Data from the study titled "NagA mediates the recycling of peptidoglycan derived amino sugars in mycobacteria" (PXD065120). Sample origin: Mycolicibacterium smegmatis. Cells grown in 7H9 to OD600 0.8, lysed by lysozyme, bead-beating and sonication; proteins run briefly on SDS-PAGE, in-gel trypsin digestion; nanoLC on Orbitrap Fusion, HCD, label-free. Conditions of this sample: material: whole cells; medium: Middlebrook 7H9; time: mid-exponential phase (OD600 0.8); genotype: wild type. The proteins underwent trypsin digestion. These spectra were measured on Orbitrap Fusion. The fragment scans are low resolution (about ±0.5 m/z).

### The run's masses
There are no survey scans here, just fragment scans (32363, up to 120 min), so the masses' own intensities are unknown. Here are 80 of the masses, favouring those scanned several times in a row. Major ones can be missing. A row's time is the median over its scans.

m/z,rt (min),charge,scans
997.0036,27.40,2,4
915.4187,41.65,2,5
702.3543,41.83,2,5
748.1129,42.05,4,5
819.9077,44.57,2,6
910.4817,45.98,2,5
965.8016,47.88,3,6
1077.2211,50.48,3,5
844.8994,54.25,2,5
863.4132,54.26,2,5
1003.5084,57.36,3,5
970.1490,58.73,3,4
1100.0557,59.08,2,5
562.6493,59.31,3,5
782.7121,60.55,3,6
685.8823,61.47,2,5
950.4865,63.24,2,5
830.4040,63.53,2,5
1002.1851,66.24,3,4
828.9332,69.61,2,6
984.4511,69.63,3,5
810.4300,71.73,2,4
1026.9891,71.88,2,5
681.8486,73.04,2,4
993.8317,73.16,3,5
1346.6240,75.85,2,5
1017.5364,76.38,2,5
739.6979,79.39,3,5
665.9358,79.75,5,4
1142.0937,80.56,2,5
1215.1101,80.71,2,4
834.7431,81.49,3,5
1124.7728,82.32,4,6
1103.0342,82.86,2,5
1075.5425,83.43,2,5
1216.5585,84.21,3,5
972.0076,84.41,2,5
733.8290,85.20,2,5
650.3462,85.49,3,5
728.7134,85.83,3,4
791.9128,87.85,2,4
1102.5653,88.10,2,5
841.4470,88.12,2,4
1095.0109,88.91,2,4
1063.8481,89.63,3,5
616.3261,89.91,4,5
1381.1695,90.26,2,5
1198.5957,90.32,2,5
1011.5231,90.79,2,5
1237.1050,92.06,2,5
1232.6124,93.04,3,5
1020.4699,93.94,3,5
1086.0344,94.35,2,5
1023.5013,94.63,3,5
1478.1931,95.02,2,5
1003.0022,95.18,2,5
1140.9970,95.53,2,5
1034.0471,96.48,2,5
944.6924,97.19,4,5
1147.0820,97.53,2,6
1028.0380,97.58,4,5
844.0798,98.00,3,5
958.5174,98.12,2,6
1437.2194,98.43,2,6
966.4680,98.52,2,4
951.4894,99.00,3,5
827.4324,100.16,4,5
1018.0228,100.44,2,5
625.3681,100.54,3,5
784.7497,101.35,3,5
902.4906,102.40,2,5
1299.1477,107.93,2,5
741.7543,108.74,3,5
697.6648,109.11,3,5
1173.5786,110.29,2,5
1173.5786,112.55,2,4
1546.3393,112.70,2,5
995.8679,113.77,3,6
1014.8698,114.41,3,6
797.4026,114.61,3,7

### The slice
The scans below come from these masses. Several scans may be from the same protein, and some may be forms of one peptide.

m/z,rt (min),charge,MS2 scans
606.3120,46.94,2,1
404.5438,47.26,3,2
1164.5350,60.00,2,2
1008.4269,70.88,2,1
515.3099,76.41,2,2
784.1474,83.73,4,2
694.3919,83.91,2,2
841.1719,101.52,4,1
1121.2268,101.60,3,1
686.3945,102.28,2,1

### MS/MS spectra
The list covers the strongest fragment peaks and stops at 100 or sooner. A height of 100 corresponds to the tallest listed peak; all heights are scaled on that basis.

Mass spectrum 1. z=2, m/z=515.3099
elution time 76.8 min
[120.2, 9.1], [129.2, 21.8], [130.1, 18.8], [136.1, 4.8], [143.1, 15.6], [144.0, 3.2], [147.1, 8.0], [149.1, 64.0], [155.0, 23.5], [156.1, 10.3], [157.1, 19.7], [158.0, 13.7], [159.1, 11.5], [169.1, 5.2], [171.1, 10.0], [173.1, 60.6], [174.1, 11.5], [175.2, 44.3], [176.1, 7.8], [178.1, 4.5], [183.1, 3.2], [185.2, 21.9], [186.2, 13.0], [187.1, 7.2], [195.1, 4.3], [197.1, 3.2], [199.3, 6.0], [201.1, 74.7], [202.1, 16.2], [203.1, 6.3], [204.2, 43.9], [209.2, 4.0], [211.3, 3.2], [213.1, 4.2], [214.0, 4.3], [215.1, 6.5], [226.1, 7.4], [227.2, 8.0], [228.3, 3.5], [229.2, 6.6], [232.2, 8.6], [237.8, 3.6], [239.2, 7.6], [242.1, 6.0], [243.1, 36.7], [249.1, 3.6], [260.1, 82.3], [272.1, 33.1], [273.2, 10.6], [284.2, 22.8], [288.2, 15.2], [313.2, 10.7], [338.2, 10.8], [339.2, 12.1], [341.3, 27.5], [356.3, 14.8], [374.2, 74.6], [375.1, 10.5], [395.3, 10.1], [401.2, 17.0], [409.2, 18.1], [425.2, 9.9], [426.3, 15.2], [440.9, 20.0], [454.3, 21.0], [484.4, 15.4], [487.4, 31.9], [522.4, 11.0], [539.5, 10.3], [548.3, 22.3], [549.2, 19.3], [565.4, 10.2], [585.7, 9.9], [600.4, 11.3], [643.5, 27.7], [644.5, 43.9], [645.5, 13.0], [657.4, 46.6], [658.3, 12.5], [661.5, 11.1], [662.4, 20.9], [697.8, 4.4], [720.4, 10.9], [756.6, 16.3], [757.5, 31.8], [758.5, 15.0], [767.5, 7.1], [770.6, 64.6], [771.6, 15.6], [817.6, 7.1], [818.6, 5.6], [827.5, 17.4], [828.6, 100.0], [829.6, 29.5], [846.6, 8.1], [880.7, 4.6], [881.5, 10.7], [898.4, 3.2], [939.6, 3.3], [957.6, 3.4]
Leading candidate: MQLGLIGLGK
Reliability: firm
Protein: 6-phosphogluconate dehydrogenase, decarboxylating (MSMEG_0002, A0QND7)
Peak identities: {"147.1": "y1", "204.2": "y2", "374.2": "y4", "487.4": "y5", "600.4": "y6", "657.4": "y7", "770.6": "y8", "260.1": "b2", "129.2": "y1-18", "881.5": "y9-17", "242.1": "b2-18", "243.1": "b2-17", "232.2": "a2", "356.3": "y4-18 or b3-17", "375.1": "y4 iso1", "658.3": "y7 iso1", "771.6": "y8 iso1"}

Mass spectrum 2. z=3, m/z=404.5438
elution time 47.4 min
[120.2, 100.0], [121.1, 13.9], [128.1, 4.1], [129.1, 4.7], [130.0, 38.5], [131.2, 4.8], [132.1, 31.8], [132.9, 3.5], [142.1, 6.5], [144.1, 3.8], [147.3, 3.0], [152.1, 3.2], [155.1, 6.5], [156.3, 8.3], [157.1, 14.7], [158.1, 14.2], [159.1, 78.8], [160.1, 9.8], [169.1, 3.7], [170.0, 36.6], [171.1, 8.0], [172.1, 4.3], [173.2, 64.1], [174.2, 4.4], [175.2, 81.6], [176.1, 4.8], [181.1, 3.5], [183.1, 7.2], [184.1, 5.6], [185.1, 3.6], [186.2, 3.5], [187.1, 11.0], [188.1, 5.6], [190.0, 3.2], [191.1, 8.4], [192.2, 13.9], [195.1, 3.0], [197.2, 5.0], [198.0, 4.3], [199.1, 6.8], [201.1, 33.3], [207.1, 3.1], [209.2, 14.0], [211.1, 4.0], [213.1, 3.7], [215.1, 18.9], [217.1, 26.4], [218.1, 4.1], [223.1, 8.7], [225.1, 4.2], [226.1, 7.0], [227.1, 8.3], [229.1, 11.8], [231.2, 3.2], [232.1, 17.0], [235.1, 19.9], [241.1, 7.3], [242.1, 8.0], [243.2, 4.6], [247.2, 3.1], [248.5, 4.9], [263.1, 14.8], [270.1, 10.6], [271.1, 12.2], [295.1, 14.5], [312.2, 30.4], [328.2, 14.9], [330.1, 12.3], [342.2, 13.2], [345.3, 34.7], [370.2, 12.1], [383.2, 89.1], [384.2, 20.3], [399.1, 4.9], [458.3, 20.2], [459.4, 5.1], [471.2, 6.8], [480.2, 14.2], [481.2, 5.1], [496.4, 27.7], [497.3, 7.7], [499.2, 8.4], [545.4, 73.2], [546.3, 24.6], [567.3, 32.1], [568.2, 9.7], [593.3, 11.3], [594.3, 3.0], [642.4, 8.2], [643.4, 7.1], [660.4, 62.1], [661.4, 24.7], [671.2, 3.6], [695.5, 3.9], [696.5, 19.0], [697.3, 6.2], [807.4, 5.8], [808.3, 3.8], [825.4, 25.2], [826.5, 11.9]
Leading candidate: WTVEEAIAHR
Reliability: firm
Protein: 6-phosphogluconate dehydrogenase, decarboxylating (MSMEG_0002, A0QND7)
Peak identities: {"175.2": "y1", "312.2": "y2", "383.2": "y3", "192.2": "y3^2+", "496.4": "y4", "567.3": "y5", "696.5": "y6", "825.4": "y7", "270.1": "b2-18", "157.1": "y1-18 or y2^2+", "159.1": "Imm-W", "384.2": "y3 iso1", "497.3": "y4 iso1", "568.2": "y5 iso1", "697.3": "y6 iso1", "826.5": "y7 iso1"}

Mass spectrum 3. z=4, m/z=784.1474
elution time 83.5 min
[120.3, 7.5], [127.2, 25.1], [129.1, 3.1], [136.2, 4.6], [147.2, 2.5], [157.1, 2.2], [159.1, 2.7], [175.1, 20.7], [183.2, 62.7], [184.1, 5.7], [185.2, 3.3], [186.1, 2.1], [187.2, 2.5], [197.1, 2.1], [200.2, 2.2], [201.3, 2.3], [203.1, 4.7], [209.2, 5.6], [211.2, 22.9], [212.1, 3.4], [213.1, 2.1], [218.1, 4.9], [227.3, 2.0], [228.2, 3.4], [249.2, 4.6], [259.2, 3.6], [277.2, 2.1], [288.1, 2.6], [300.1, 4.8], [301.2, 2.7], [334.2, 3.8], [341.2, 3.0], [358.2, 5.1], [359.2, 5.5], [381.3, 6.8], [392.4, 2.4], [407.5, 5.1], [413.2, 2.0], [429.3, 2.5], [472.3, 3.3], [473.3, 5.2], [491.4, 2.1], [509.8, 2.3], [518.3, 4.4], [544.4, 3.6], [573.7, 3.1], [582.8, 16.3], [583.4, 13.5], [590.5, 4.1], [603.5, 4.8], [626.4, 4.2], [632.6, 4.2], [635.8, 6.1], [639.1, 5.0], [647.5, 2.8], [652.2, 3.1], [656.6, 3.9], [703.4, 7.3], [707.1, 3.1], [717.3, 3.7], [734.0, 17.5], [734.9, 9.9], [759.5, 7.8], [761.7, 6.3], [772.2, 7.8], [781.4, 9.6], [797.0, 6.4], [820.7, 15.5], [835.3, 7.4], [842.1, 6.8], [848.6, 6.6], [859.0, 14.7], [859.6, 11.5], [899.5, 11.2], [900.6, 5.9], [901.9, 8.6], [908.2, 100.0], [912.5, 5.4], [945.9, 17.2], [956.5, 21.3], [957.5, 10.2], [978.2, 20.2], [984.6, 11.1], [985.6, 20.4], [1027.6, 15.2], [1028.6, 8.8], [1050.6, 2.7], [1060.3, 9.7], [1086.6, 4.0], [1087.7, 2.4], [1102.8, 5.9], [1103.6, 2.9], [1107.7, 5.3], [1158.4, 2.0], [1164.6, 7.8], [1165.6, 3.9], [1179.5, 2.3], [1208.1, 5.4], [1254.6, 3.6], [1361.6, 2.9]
Leading candidate: AMPIFDALRPPGDVADGFVHAGPVGAGHYAK
Reliability: firm
Protein: 6-phosphogluconate dehydrogenase, decarboxylating (MSMEG_0002, A0QND7)
Peak identities: {"147.2": "y1", "218.1": "y2", "381.3": "y3", "518.3": "y4", "703.4": "y7", "899.5": "y9", "956.5": "y10", "1027.6": "y11", "1164.6": "y12", "582.8": "y12^2+", "1060.3": "y22^2+", "820.7": "y25^3+", "859.0": "y26^3+", "908.2": "y27^3+", "945.9": "y28^3+", "978.2": "y29^3+", "203.1": "b2", "300.1": "b3", "413.2": "b4", "859.6": "b8", "985.6": "b19^2+", "129.1": "y1-18", "175.1": "a2", "136.2": "Imm-Y", "900.6": "y9 iso1", "957.5": "y10 iso1", "1028.6": "y11 iso1", "1165.6": "y12 iso1"}

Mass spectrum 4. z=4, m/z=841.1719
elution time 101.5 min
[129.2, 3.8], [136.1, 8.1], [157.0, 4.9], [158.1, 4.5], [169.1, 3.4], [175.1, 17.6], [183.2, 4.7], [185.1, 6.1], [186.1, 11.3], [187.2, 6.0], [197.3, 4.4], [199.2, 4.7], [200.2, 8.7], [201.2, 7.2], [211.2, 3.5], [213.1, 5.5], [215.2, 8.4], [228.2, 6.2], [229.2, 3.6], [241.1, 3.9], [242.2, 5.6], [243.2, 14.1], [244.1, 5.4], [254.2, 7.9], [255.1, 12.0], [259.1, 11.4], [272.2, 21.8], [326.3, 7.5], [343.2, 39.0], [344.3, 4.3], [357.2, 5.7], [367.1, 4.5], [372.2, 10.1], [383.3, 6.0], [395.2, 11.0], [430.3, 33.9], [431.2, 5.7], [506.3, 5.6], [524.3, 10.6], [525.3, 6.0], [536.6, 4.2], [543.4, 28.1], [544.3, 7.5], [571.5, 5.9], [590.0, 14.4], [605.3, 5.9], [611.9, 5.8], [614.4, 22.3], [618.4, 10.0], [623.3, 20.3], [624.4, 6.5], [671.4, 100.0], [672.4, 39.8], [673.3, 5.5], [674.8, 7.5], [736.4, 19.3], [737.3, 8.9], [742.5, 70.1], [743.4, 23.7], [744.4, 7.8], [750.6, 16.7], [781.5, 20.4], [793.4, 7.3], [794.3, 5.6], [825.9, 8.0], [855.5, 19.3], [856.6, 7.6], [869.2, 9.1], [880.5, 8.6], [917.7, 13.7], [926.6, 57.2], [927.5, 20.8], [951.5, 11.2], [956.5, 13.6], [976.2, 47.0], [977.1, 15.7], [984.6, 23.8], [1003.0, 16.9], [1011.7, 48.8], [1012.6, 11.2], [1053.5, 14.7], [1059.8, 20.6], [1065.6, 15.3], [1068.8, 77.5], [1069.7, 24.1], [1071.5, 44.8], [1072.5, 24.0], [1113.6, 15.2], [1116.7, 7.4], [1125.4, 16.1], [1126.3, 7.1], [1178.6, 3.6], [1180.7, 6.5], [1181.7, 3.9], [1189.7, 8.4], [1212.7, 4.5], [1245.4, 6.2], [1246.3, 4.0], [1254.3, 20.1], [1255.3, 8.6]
Leading candidate: EAGHEVIGYDPRPEVSDVANLEELAGALSAPR
Reliability: firm
Protein: 6-phosphogluconate dehydrogenase, decarboxylating (MSMEG_0002, A0QND7)
Peak identities: {"175.1": "y1", "272.2": "y2", "343.2": "y3", "430.3": "y4", "543.4": "y5", "614.4": "y6", "671.4": "y7", "742.5": "y8", "855.5": "y9", "984.6": "y10", "1113.6": "y11", "395.2": "b4", "524.3": "b5", "623.3": "b6", "736.4": "b7", "793.4": "b8", "956.5": "b9", "1071.5": "b10", "869.2": "b16^2+", "926.6": "b17^2+", "976.2": "b18^2+", "1011.7": "b19^2+", "1068.8": "b20^2+", "1125.4": "b21^2+", "750.6": "b21^3+", "1189.7": "b22^2+", "1254.3": "b23^2+", "254.2": "y2-18", "255.1": "y2-17", "326.3": "y3-17", "183.2": "b2-18", "506.3": "b5-18", "605.3": "b6-18", "1053.5": "b10-18", "917.7": "b17-18^2+", "136.1": "Imm-Y", "431.2": "y4 iso1", "544.3": "y5 iso1", "624.4": "b6 iso1", "672.4": "y7 iso1", "737.3": "b7 iso1", "743.4": "y8 iso1", "856.6": "y9 iso1", "1072.5": "b10 iso1"}

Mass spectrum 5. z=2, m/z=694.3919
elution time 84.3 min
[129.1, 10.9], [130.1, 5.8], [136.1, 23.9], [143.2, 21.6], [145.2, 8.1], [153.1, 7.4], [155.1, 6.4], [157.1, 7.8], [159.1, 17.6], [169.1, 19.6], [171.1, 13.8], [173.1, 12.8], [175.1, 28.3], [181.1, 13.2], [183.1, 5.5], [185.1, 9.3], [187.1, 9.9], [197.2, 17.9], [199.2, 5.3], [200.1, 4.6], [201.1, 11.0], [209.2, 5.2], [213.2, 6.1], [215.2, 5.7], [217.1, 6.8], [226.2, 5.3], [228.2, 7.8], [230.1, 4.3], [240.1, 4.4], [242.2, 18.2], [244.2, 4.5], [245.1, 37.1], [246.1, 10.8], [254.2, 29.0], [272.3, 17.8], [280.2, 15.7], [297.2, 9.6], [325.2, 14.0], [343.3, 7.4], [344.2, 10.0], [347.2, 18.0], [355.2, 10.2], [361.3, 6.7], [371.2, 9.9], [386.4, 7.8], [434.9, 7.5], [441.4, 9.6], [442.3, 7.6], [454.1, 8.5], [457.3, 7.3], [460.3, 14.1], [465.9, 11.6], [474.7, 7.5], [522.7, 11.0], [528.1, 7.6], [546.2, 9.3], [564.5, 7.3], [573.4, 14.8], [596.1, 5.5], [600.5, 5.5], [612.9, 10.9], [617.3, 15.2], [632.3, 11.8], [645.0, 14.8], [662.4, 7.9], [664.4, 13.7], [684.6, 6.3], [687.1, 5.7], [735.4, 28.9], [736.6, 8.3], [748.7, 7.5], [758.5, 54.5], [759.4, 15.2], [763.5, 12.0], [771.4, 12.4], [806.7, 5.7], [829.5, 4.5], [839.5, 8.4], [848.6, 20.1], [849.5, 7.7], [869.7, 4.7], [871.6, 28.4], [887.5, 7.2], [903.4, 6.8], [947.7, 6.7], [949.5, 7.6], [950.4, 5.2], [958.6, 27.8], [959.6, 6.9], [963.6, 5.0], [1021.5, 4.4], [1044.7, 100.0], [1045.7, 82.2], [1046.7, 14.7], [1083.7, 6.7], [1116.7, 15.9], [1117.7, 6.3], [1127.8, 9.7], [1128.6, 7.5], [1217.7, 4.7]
Leading candidate: VPM[+15.9949]PVIAASLFAR
Reliability: firm
Protein: 6-phosphogluconate dehydrogenase, decarboxylating (MSMEG_0002, A0QND7)
Peak identities: {"175.1": "y1", "664.4": "y6", "735.4": "y7", "848.6": "y8", "947.7": "y9", "1044.7": "y10", "645.0": "y12^2+", "197.2": "b2", "344.2": "b3", "441.4": "b4", "157.1": "y1-18", "228.2": "y2-18", "169.1": "a2", "736.6": "y7 iso1", "849.5": "y8 iso1", "1045.7": "y10 iso1"}

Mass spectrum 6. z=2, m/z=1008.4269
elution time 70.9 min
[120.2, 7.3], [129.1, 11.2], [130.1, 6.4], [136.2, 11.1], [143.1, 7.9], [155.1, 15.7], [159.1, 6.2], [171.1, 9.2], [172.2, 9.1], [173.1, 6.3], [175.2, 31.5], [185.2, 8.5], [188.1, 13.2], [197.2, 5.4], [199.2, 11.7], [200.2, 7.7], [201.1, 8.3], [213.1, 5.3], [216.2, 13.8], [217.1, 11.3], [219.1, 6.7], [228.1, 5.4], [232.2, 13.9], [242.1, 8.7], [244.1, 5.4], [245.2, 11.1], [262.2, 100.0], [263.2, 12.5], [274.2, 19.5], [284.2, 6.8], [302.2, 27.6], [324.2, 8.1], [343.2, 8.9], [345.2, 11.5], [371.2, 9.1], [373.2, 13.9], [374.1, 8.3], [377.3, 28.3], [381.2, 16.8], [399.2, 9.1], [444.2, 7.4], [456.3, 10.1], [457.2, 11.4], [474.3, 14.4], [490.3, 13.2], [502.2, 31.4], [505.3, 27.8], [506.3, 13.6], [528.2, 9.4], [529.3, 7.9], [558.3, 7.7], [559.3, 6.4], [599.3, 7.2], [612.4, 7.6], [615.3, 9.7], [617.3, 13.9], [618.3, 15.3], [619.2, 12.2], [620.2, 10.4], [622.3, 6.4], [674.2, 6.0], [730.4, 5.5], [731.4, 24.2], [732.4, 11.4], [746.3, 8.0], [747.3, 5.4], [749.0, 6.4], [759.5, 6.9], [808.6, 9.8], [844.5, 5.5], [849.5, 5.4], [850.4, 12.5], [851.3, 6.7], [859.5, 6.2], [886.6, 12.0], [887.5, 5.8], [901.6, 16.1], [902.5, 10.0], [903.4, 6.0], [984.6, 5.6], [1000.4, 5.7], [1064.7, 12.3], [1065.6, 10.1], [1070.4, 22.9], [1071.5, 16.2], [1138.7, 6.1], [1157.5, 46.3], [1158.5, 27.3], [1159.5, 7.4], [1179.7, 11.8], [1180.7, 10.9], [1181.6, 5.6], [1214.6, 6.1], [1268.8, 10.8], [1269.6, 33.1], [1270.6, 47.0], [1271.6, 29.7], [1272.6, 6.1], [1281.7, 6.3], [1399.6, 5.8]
Leading candidate: EDPGFAEISGYTEDSGEGR
Reliability: firm
Protein: 6-phosphogluconate dehydrogenase, decarboxylating (MSMEG_0002, A0QND7)
Peak identities: {"175.2": "y1", "232.2": "y2", "505.3": "y5", "850.4": "y8", "1070.4": "y10", "1157.5": "y11", "1270.6": "y12", "1399.6": "y13", "886.6": "y17^2+", "245.2": "b2", "399.2": "b4", "617.3": "b6", "746.3": "b7", "859.5": "b8", "324.2": "b3-18", "381.2": "b4-18", "528.2": "b5-18", "599.3": "b6-18", "371.2": "a4", "120.2": "Imm-F", "136.2": "Imm-Y", "851.3": "y8 iso1", "1071.5": "y10 iso1", "1158.5": "y11 iso1", "1271.6": "y12 iso1"}

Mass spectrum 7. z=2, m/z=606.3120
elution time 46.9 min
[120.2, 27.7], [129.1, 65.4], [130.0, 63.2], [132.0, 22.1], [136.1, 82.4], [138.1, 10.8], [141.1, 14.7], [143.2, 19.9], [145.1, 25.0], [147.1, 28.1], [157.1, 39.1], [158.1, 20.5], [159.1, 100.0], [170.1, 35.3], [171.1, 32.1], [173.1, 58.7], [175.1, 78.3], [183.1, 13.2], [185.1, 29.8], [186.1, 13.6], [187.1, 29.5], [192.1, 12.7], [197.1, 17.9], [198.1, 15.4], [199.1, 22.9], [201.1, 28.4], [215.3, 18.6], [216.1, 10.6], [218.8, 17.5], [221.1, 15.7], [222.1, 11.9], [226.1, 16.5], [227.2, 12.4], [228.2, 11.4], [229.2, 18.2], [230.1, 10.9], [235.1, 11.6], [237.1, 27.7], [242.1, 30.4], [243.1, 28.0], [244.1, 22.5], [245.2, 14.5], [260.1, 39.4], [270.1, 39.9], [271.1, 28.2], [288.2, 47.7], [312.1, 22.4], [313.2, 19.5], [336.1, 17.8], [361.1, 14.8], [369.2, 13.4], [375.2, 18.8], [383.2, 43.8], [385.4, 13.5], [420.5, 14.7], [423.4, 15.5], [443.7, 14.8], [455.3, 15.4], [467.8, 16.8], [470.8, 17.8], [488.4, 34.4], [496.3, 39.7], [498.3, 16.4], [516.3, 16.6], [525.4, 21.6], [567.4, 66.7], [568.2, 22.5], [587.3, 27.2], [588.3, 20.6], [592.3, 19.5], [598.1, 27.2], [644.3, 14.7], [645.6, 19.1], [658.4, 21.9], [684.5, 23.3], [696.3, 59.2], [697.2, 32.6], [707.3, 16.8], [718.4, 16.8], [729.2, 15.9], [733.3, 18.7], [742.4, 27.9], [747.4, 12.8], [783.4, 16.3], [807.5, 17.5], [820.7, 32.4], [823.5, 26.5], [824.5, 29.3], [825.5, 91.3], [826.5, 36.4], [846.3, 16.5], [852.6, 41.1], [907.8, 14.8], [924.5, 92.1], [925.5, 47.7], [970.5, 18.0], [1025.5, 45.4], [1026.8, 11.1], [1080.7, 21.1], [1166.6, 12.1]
Same neutral mass as scan 2, at another charge. Recurring here: scan 2's y1, y2, y3, y4, y5, y6 and y7.
Leading candidate: WTVEEAIAHR
Reliability: firm
Protein: 6-phosphogluconate dehydrogenase, decarboxylating (MSMEG_0002, A0QND7)
Peak identities: {"175.1": "y1", "312.1": "y2", "383.2": "y3", "496.3": "y4", "567.4": "y5", "696.3": "y6", "825.5": "y7", "924.5": "y8", "1025.5": "y9", "288.2": "b2", "516.3": "b4", "157.1": "y1-18", "270.1": "b2-18", "369.2": "b3-18", "498.3": "b4-18", "260.1": "a2", "568.2": "y5 iso1", "697.2": "y6 iso1", "826.5": "y7 iso1", "925.5": "y8 iso1"}

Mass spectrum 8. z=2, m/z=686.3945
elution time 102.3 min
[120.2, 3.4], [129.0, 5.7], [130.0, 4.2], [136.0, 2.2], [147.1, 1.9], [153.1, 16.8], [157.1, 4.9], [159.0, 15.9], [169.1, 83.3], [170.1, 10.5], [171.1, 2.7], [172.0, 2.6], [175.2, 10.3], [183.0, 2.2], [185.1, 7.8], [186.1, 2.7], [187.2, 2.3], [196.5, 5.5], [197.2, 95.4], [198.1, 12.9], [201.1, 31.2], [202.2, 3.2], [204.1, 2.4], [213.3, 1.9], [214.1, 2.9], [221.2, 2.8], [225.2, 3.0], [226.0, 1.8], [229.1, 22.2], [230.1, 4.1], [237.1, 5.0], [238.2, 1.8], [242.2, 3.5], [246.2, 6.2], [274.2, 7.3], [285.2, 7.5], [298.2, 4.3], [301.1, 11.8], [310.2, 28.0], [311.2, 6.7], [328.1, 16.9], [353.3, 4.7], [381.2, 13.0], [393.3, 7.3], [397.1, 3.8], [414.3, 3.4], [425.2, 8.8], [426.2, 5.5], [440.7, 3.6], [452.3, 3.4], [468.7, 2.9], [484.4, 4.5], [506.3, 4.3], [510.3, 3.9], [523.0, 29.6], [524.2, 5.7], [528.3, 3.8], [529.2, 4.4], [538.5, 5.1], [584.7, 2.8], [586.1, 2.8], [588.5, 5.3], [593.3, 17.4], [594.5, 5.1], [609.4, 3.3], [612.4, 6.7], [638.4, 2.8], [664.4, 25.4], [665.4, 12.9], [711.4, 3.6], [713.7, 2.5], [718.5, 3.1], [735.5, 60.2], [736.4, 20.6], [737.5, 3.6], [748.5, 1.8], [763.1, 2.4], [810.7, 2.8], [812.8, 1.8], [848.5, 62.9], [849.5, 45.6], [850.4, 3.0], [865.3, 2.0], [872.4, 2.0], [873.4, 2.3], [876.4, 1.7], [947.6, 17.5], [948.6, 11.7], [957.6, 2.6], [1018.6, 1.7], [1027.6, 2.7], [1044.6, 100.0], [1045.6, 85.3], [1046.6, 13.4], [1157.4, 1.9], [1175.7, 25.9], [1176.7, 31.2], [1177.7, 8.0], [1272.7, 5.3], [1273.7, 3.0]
Against scan 5, the neutral mass is about 15.99 Da lighter. Recurring here: that scan's b2, y1, y6, y7, y8, y9 and y10. Shifted by that mass: that scan's b3 to 328.1, b4 to 425.2.
Leading candidate: VPMPVIAASLFAR
Reliability: firm
Protein: 6-phosphogluconate dehydrogenase, decarboxylating (MSMEG_0002, A0QND7)
Peak identities: {"175.2": "y1", "246.2": "y2", "393.3": "y3", "593.3": "y5", "664.4": "y6", "735.5": "y7", "848.5": "y8", "947.6": "y9", "1044.6": "y10", "523.0": "y10^2+", "1175.7": "y11", "1272.7": "y12", "197.2": "b2", "328.1": "b3", "425.2": "b4", "157.1": "y1-18", "229.1": "y2-17", "718.5": "y7-17", "1027.6": "y10-17", "310.2": "b3-18", "169.1": "a2", "397.1": "a4", "609.4": "a6", "120.2": "Imm-F", "594.5": "y5 iso1", "665.4": "y6 iso1", "736.4": "y7 iso1", "948.6": "y9 iso1", "1273.7": "y12 iso1"}

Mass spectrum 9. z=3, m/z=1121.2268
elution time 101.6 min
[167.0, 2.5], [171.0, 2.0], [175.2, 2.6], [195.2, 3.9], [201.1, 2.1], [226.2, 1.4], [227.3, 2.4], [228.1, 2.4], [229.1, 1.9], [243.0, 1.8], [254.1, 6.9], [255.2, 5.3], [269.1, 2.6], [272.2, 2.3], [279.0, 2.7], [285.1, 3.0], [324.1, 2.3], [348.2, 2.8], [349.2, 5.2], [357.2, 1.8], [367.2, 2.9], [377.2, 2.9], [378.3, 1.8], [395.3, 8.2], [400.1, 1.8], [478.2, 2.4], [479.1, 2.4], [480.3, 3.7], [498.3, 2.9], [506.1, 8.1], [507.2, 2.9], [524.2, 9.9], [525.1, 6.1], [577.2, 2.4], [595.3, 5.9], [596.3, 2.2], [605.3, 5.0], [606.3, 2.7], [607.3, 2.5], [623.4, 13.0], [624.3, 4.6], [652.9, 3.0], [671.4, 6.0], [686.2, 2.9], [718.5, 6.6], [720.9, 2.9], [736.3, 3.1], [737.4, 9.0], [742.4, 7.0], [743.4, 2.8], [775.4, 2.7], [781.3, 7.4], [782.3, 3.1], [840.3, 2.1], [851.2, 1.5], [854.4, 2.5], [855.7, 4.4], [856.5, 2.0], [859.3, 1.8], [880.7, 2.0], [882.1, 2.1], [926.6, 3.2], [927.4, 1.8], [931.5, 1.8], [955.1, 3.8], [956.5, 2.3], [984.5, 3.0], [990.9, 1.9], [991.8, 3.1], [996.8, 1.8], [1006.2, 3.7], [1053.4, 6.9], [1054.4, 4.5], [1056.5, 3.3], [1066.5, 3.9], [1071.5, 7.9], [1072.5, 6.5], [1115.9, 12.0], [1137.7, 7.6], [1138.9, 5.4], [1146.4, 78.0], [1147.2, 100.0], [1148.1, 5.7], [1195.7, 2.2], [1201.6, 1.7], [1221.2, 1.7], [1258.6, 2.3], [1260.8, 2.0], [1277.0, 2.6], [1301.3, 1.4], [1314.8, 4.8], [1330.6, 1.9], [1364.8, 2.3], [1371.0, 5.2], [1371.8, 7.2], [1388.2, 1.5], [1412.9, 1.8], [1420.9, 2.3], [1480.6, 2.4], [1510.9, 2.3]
Same neutral mass as scan 4, at another charge and at about the same time. The peaks in common include scan 4's b7, b9, b10, b17^2+, y1, y2, y7 and y8.
Leading candidate: EAGHEVIGYDPRPEVSDVANLEELAGALSAPR
Reliability: firm
Protein: 6-phosphogluconate dehydrogenase, decarboxylating (MSMEG_0002, A0QND7)
Peak identities: {"175.2": "y1", "272.2": "y2", "671.4": "y7", "742.4": "y8", "1510.9": "y15", "1146.4": "y22^2+", "201.1": "b2", "395.3": "b4", "524.2": "b5", "623.4": "b6", "736.3": "b7", "956.5": "b9", "1071.5": "b10", "926.6": "b17^2+", "254.1": "y2-18", "377.2": "b4-18", "506.1": "b5-18", "605.3": "b6-18", "775.4": "b8-18", "1053.4": "b10-18", "595.3": "a6", "507.2": "b5-18 iso1", "624.3": "b6 iso1", "743.4": "y8 iso1", "1054.4": "b10-18 iso1", "1072.5": "b10 iso1"}

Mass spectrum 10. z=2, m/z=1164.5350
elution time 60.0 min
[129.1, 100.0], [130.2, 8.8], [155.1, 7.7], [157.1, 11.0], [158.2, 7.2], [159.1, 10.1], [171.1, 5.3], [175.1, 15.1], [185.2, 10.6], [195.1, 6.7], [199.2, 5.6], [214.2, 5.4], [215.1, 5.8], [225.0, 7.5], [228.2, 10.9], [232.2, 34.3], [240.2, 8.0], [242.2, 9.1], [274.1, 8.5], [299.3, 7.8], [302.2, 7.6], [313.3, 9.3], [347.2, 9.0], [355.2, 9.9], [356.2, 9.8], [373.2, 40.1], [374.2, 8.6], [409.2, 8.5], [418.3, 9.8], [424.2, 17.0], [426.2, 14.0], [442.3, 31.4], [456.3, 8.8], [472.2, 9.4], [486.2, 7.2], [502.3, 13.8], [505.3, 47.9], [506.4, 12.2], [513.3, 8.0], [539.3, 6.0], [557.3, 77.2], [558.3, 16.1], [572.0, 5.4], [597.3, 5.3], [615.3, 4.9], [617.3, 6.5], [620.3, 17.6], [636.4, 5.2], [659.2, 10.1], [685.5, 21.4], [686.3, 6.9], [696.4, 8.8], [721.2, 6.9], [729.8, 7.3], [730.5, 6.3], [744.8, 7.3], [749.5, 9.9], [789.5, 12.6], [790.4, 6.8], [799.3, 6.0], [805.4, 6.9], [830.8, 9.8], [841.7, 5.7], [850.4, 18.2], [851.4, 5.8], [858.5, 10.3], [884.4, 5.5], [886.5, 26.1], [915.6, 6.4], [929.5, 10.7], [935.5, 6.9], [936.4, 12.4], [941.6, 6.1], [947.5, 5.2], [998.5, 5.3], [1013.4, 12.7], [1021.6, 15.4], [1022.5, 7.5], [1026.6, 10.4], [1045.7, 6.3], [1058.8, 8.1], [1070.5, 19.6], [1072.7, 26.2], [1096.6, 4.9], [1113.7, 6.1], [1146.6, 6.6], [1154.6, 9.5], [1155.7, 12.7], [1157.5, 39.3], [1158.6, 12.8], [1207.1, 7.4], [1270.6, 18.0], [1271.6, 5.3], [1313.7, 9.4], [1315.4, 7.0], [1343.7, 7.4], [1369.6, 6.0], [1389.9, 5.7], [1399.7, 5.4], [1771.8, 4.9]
Relative to scan 6, the neutral mass is about 312.22 Da heavier. Shared peaks include that scan's y2, y5, y8, y10, y11, y12, y13 and y17^2+. Shifted by that mass: scan 6's b2 to 557.3 (b5 here), b6 to 929.5 (b9 here), b7 to 1058.8 (b10 here).
Leading candidate: ALKEDPGFAEISGYTEDSGEGR
Reliability: firm
Protein: 6-phosphogluconate dehydrogenase, decarboxylating (MSMEG_0002, A0QND7)
Peak identities: {"175.1": "y1", "232.2": "y2", "418.3": "y4", "505.3": "y5", "620.3": "y6", "749.5": "y7", "850.4": "y8", "1013.4": "y9", "1070.5": "y10", "1157.5": "y11", "1270.6": "y12", "1399.7": "y13", "1771.8": "y17", "886.5": "y17^2+", "1072.7": "y20^2+", "185.2": "b2", "313.3": "b3", "442.3": "b4", "557.3": "b5", "858.5": "b8", "929.5": "b9", "1058.8": "b10", "214.2": "y2-18", "215.1": "y2-17", "424.2": "b4-18", "539.3": "b5-18", "636.4": "b6-18", "1154.6": "b11-17", "157.1": "a2 or y1-18", "1155.7": "precursor-18^2+", "506.4": "y5 iso1", "558.3": "b5 iso1", "851.4": "y8 iso1", "1158.6": "y11 iso1", "1271.6": "y12 iso1"}

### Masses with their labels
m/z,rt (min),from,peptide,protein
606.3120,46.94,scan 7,WTVEEAIAHR,"6-phosphogluconate dehydrogenase, decarboxylating (A0QND7)"
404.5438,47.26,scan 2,WTVEEAIAHR,"6-phosphogluconate dehydrogenase, decarboxylating (A0QND7)"
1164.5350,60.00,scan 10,ALKEDPGFAEISGYTEDSGEGR,"6-phosphogluconate dehydrogenase, decarboxylating (A0QND7)"
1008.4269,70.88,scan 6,EDPGFAEISGYTEDSGEGR,"6-phosphogluconate dehydrogenase, decarboxylating (A0QND7)"
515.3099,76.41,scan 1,MQLGLIGLGK,"6-phosphogluconate dehydrogenase, decarboxylating (A0QND7)"
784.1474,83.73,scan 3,AMPIFDALRPPGDVADGFVHAGPVGAGHYAK,"6-phosphogluconate dehydrogenase, decarboxylating (A0QND7)"
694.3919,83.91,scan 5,VPM[+15.9949]PVIAASLFAR,"6-phosphogluconate dehydrogenase, decarboxylating (A0QND7)"
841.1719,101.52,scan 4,EAGHEVIGYDPRPEVSDVANLEELAGALSAPR,"6-phosphogluconate dehydrogenase, decarboxylating (A0QND7)"
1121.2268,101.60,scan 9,EAGHEVIGYDPRPEVSDVANLEELAGALSAPR,"6-phosphogluconate dehydrogenase, decarboxylating (A0QND7)"
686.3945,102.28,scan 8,VPMPVIAASLFAR,"6-phosphogluconate dehydrogenase, decarboxylating (A0QND7)"

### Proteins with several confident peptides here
- Scans 1, 2, 3, 4, 5, 6, 7, 8, 9 and 10: 7 peptides of 6-phosphogluconate dehydrogenase, decarboxylating (MSMEG_0002, A0QND7). These scans cover residues 1-10, 21-52, 136-166 and 220-264 of its 297 residues.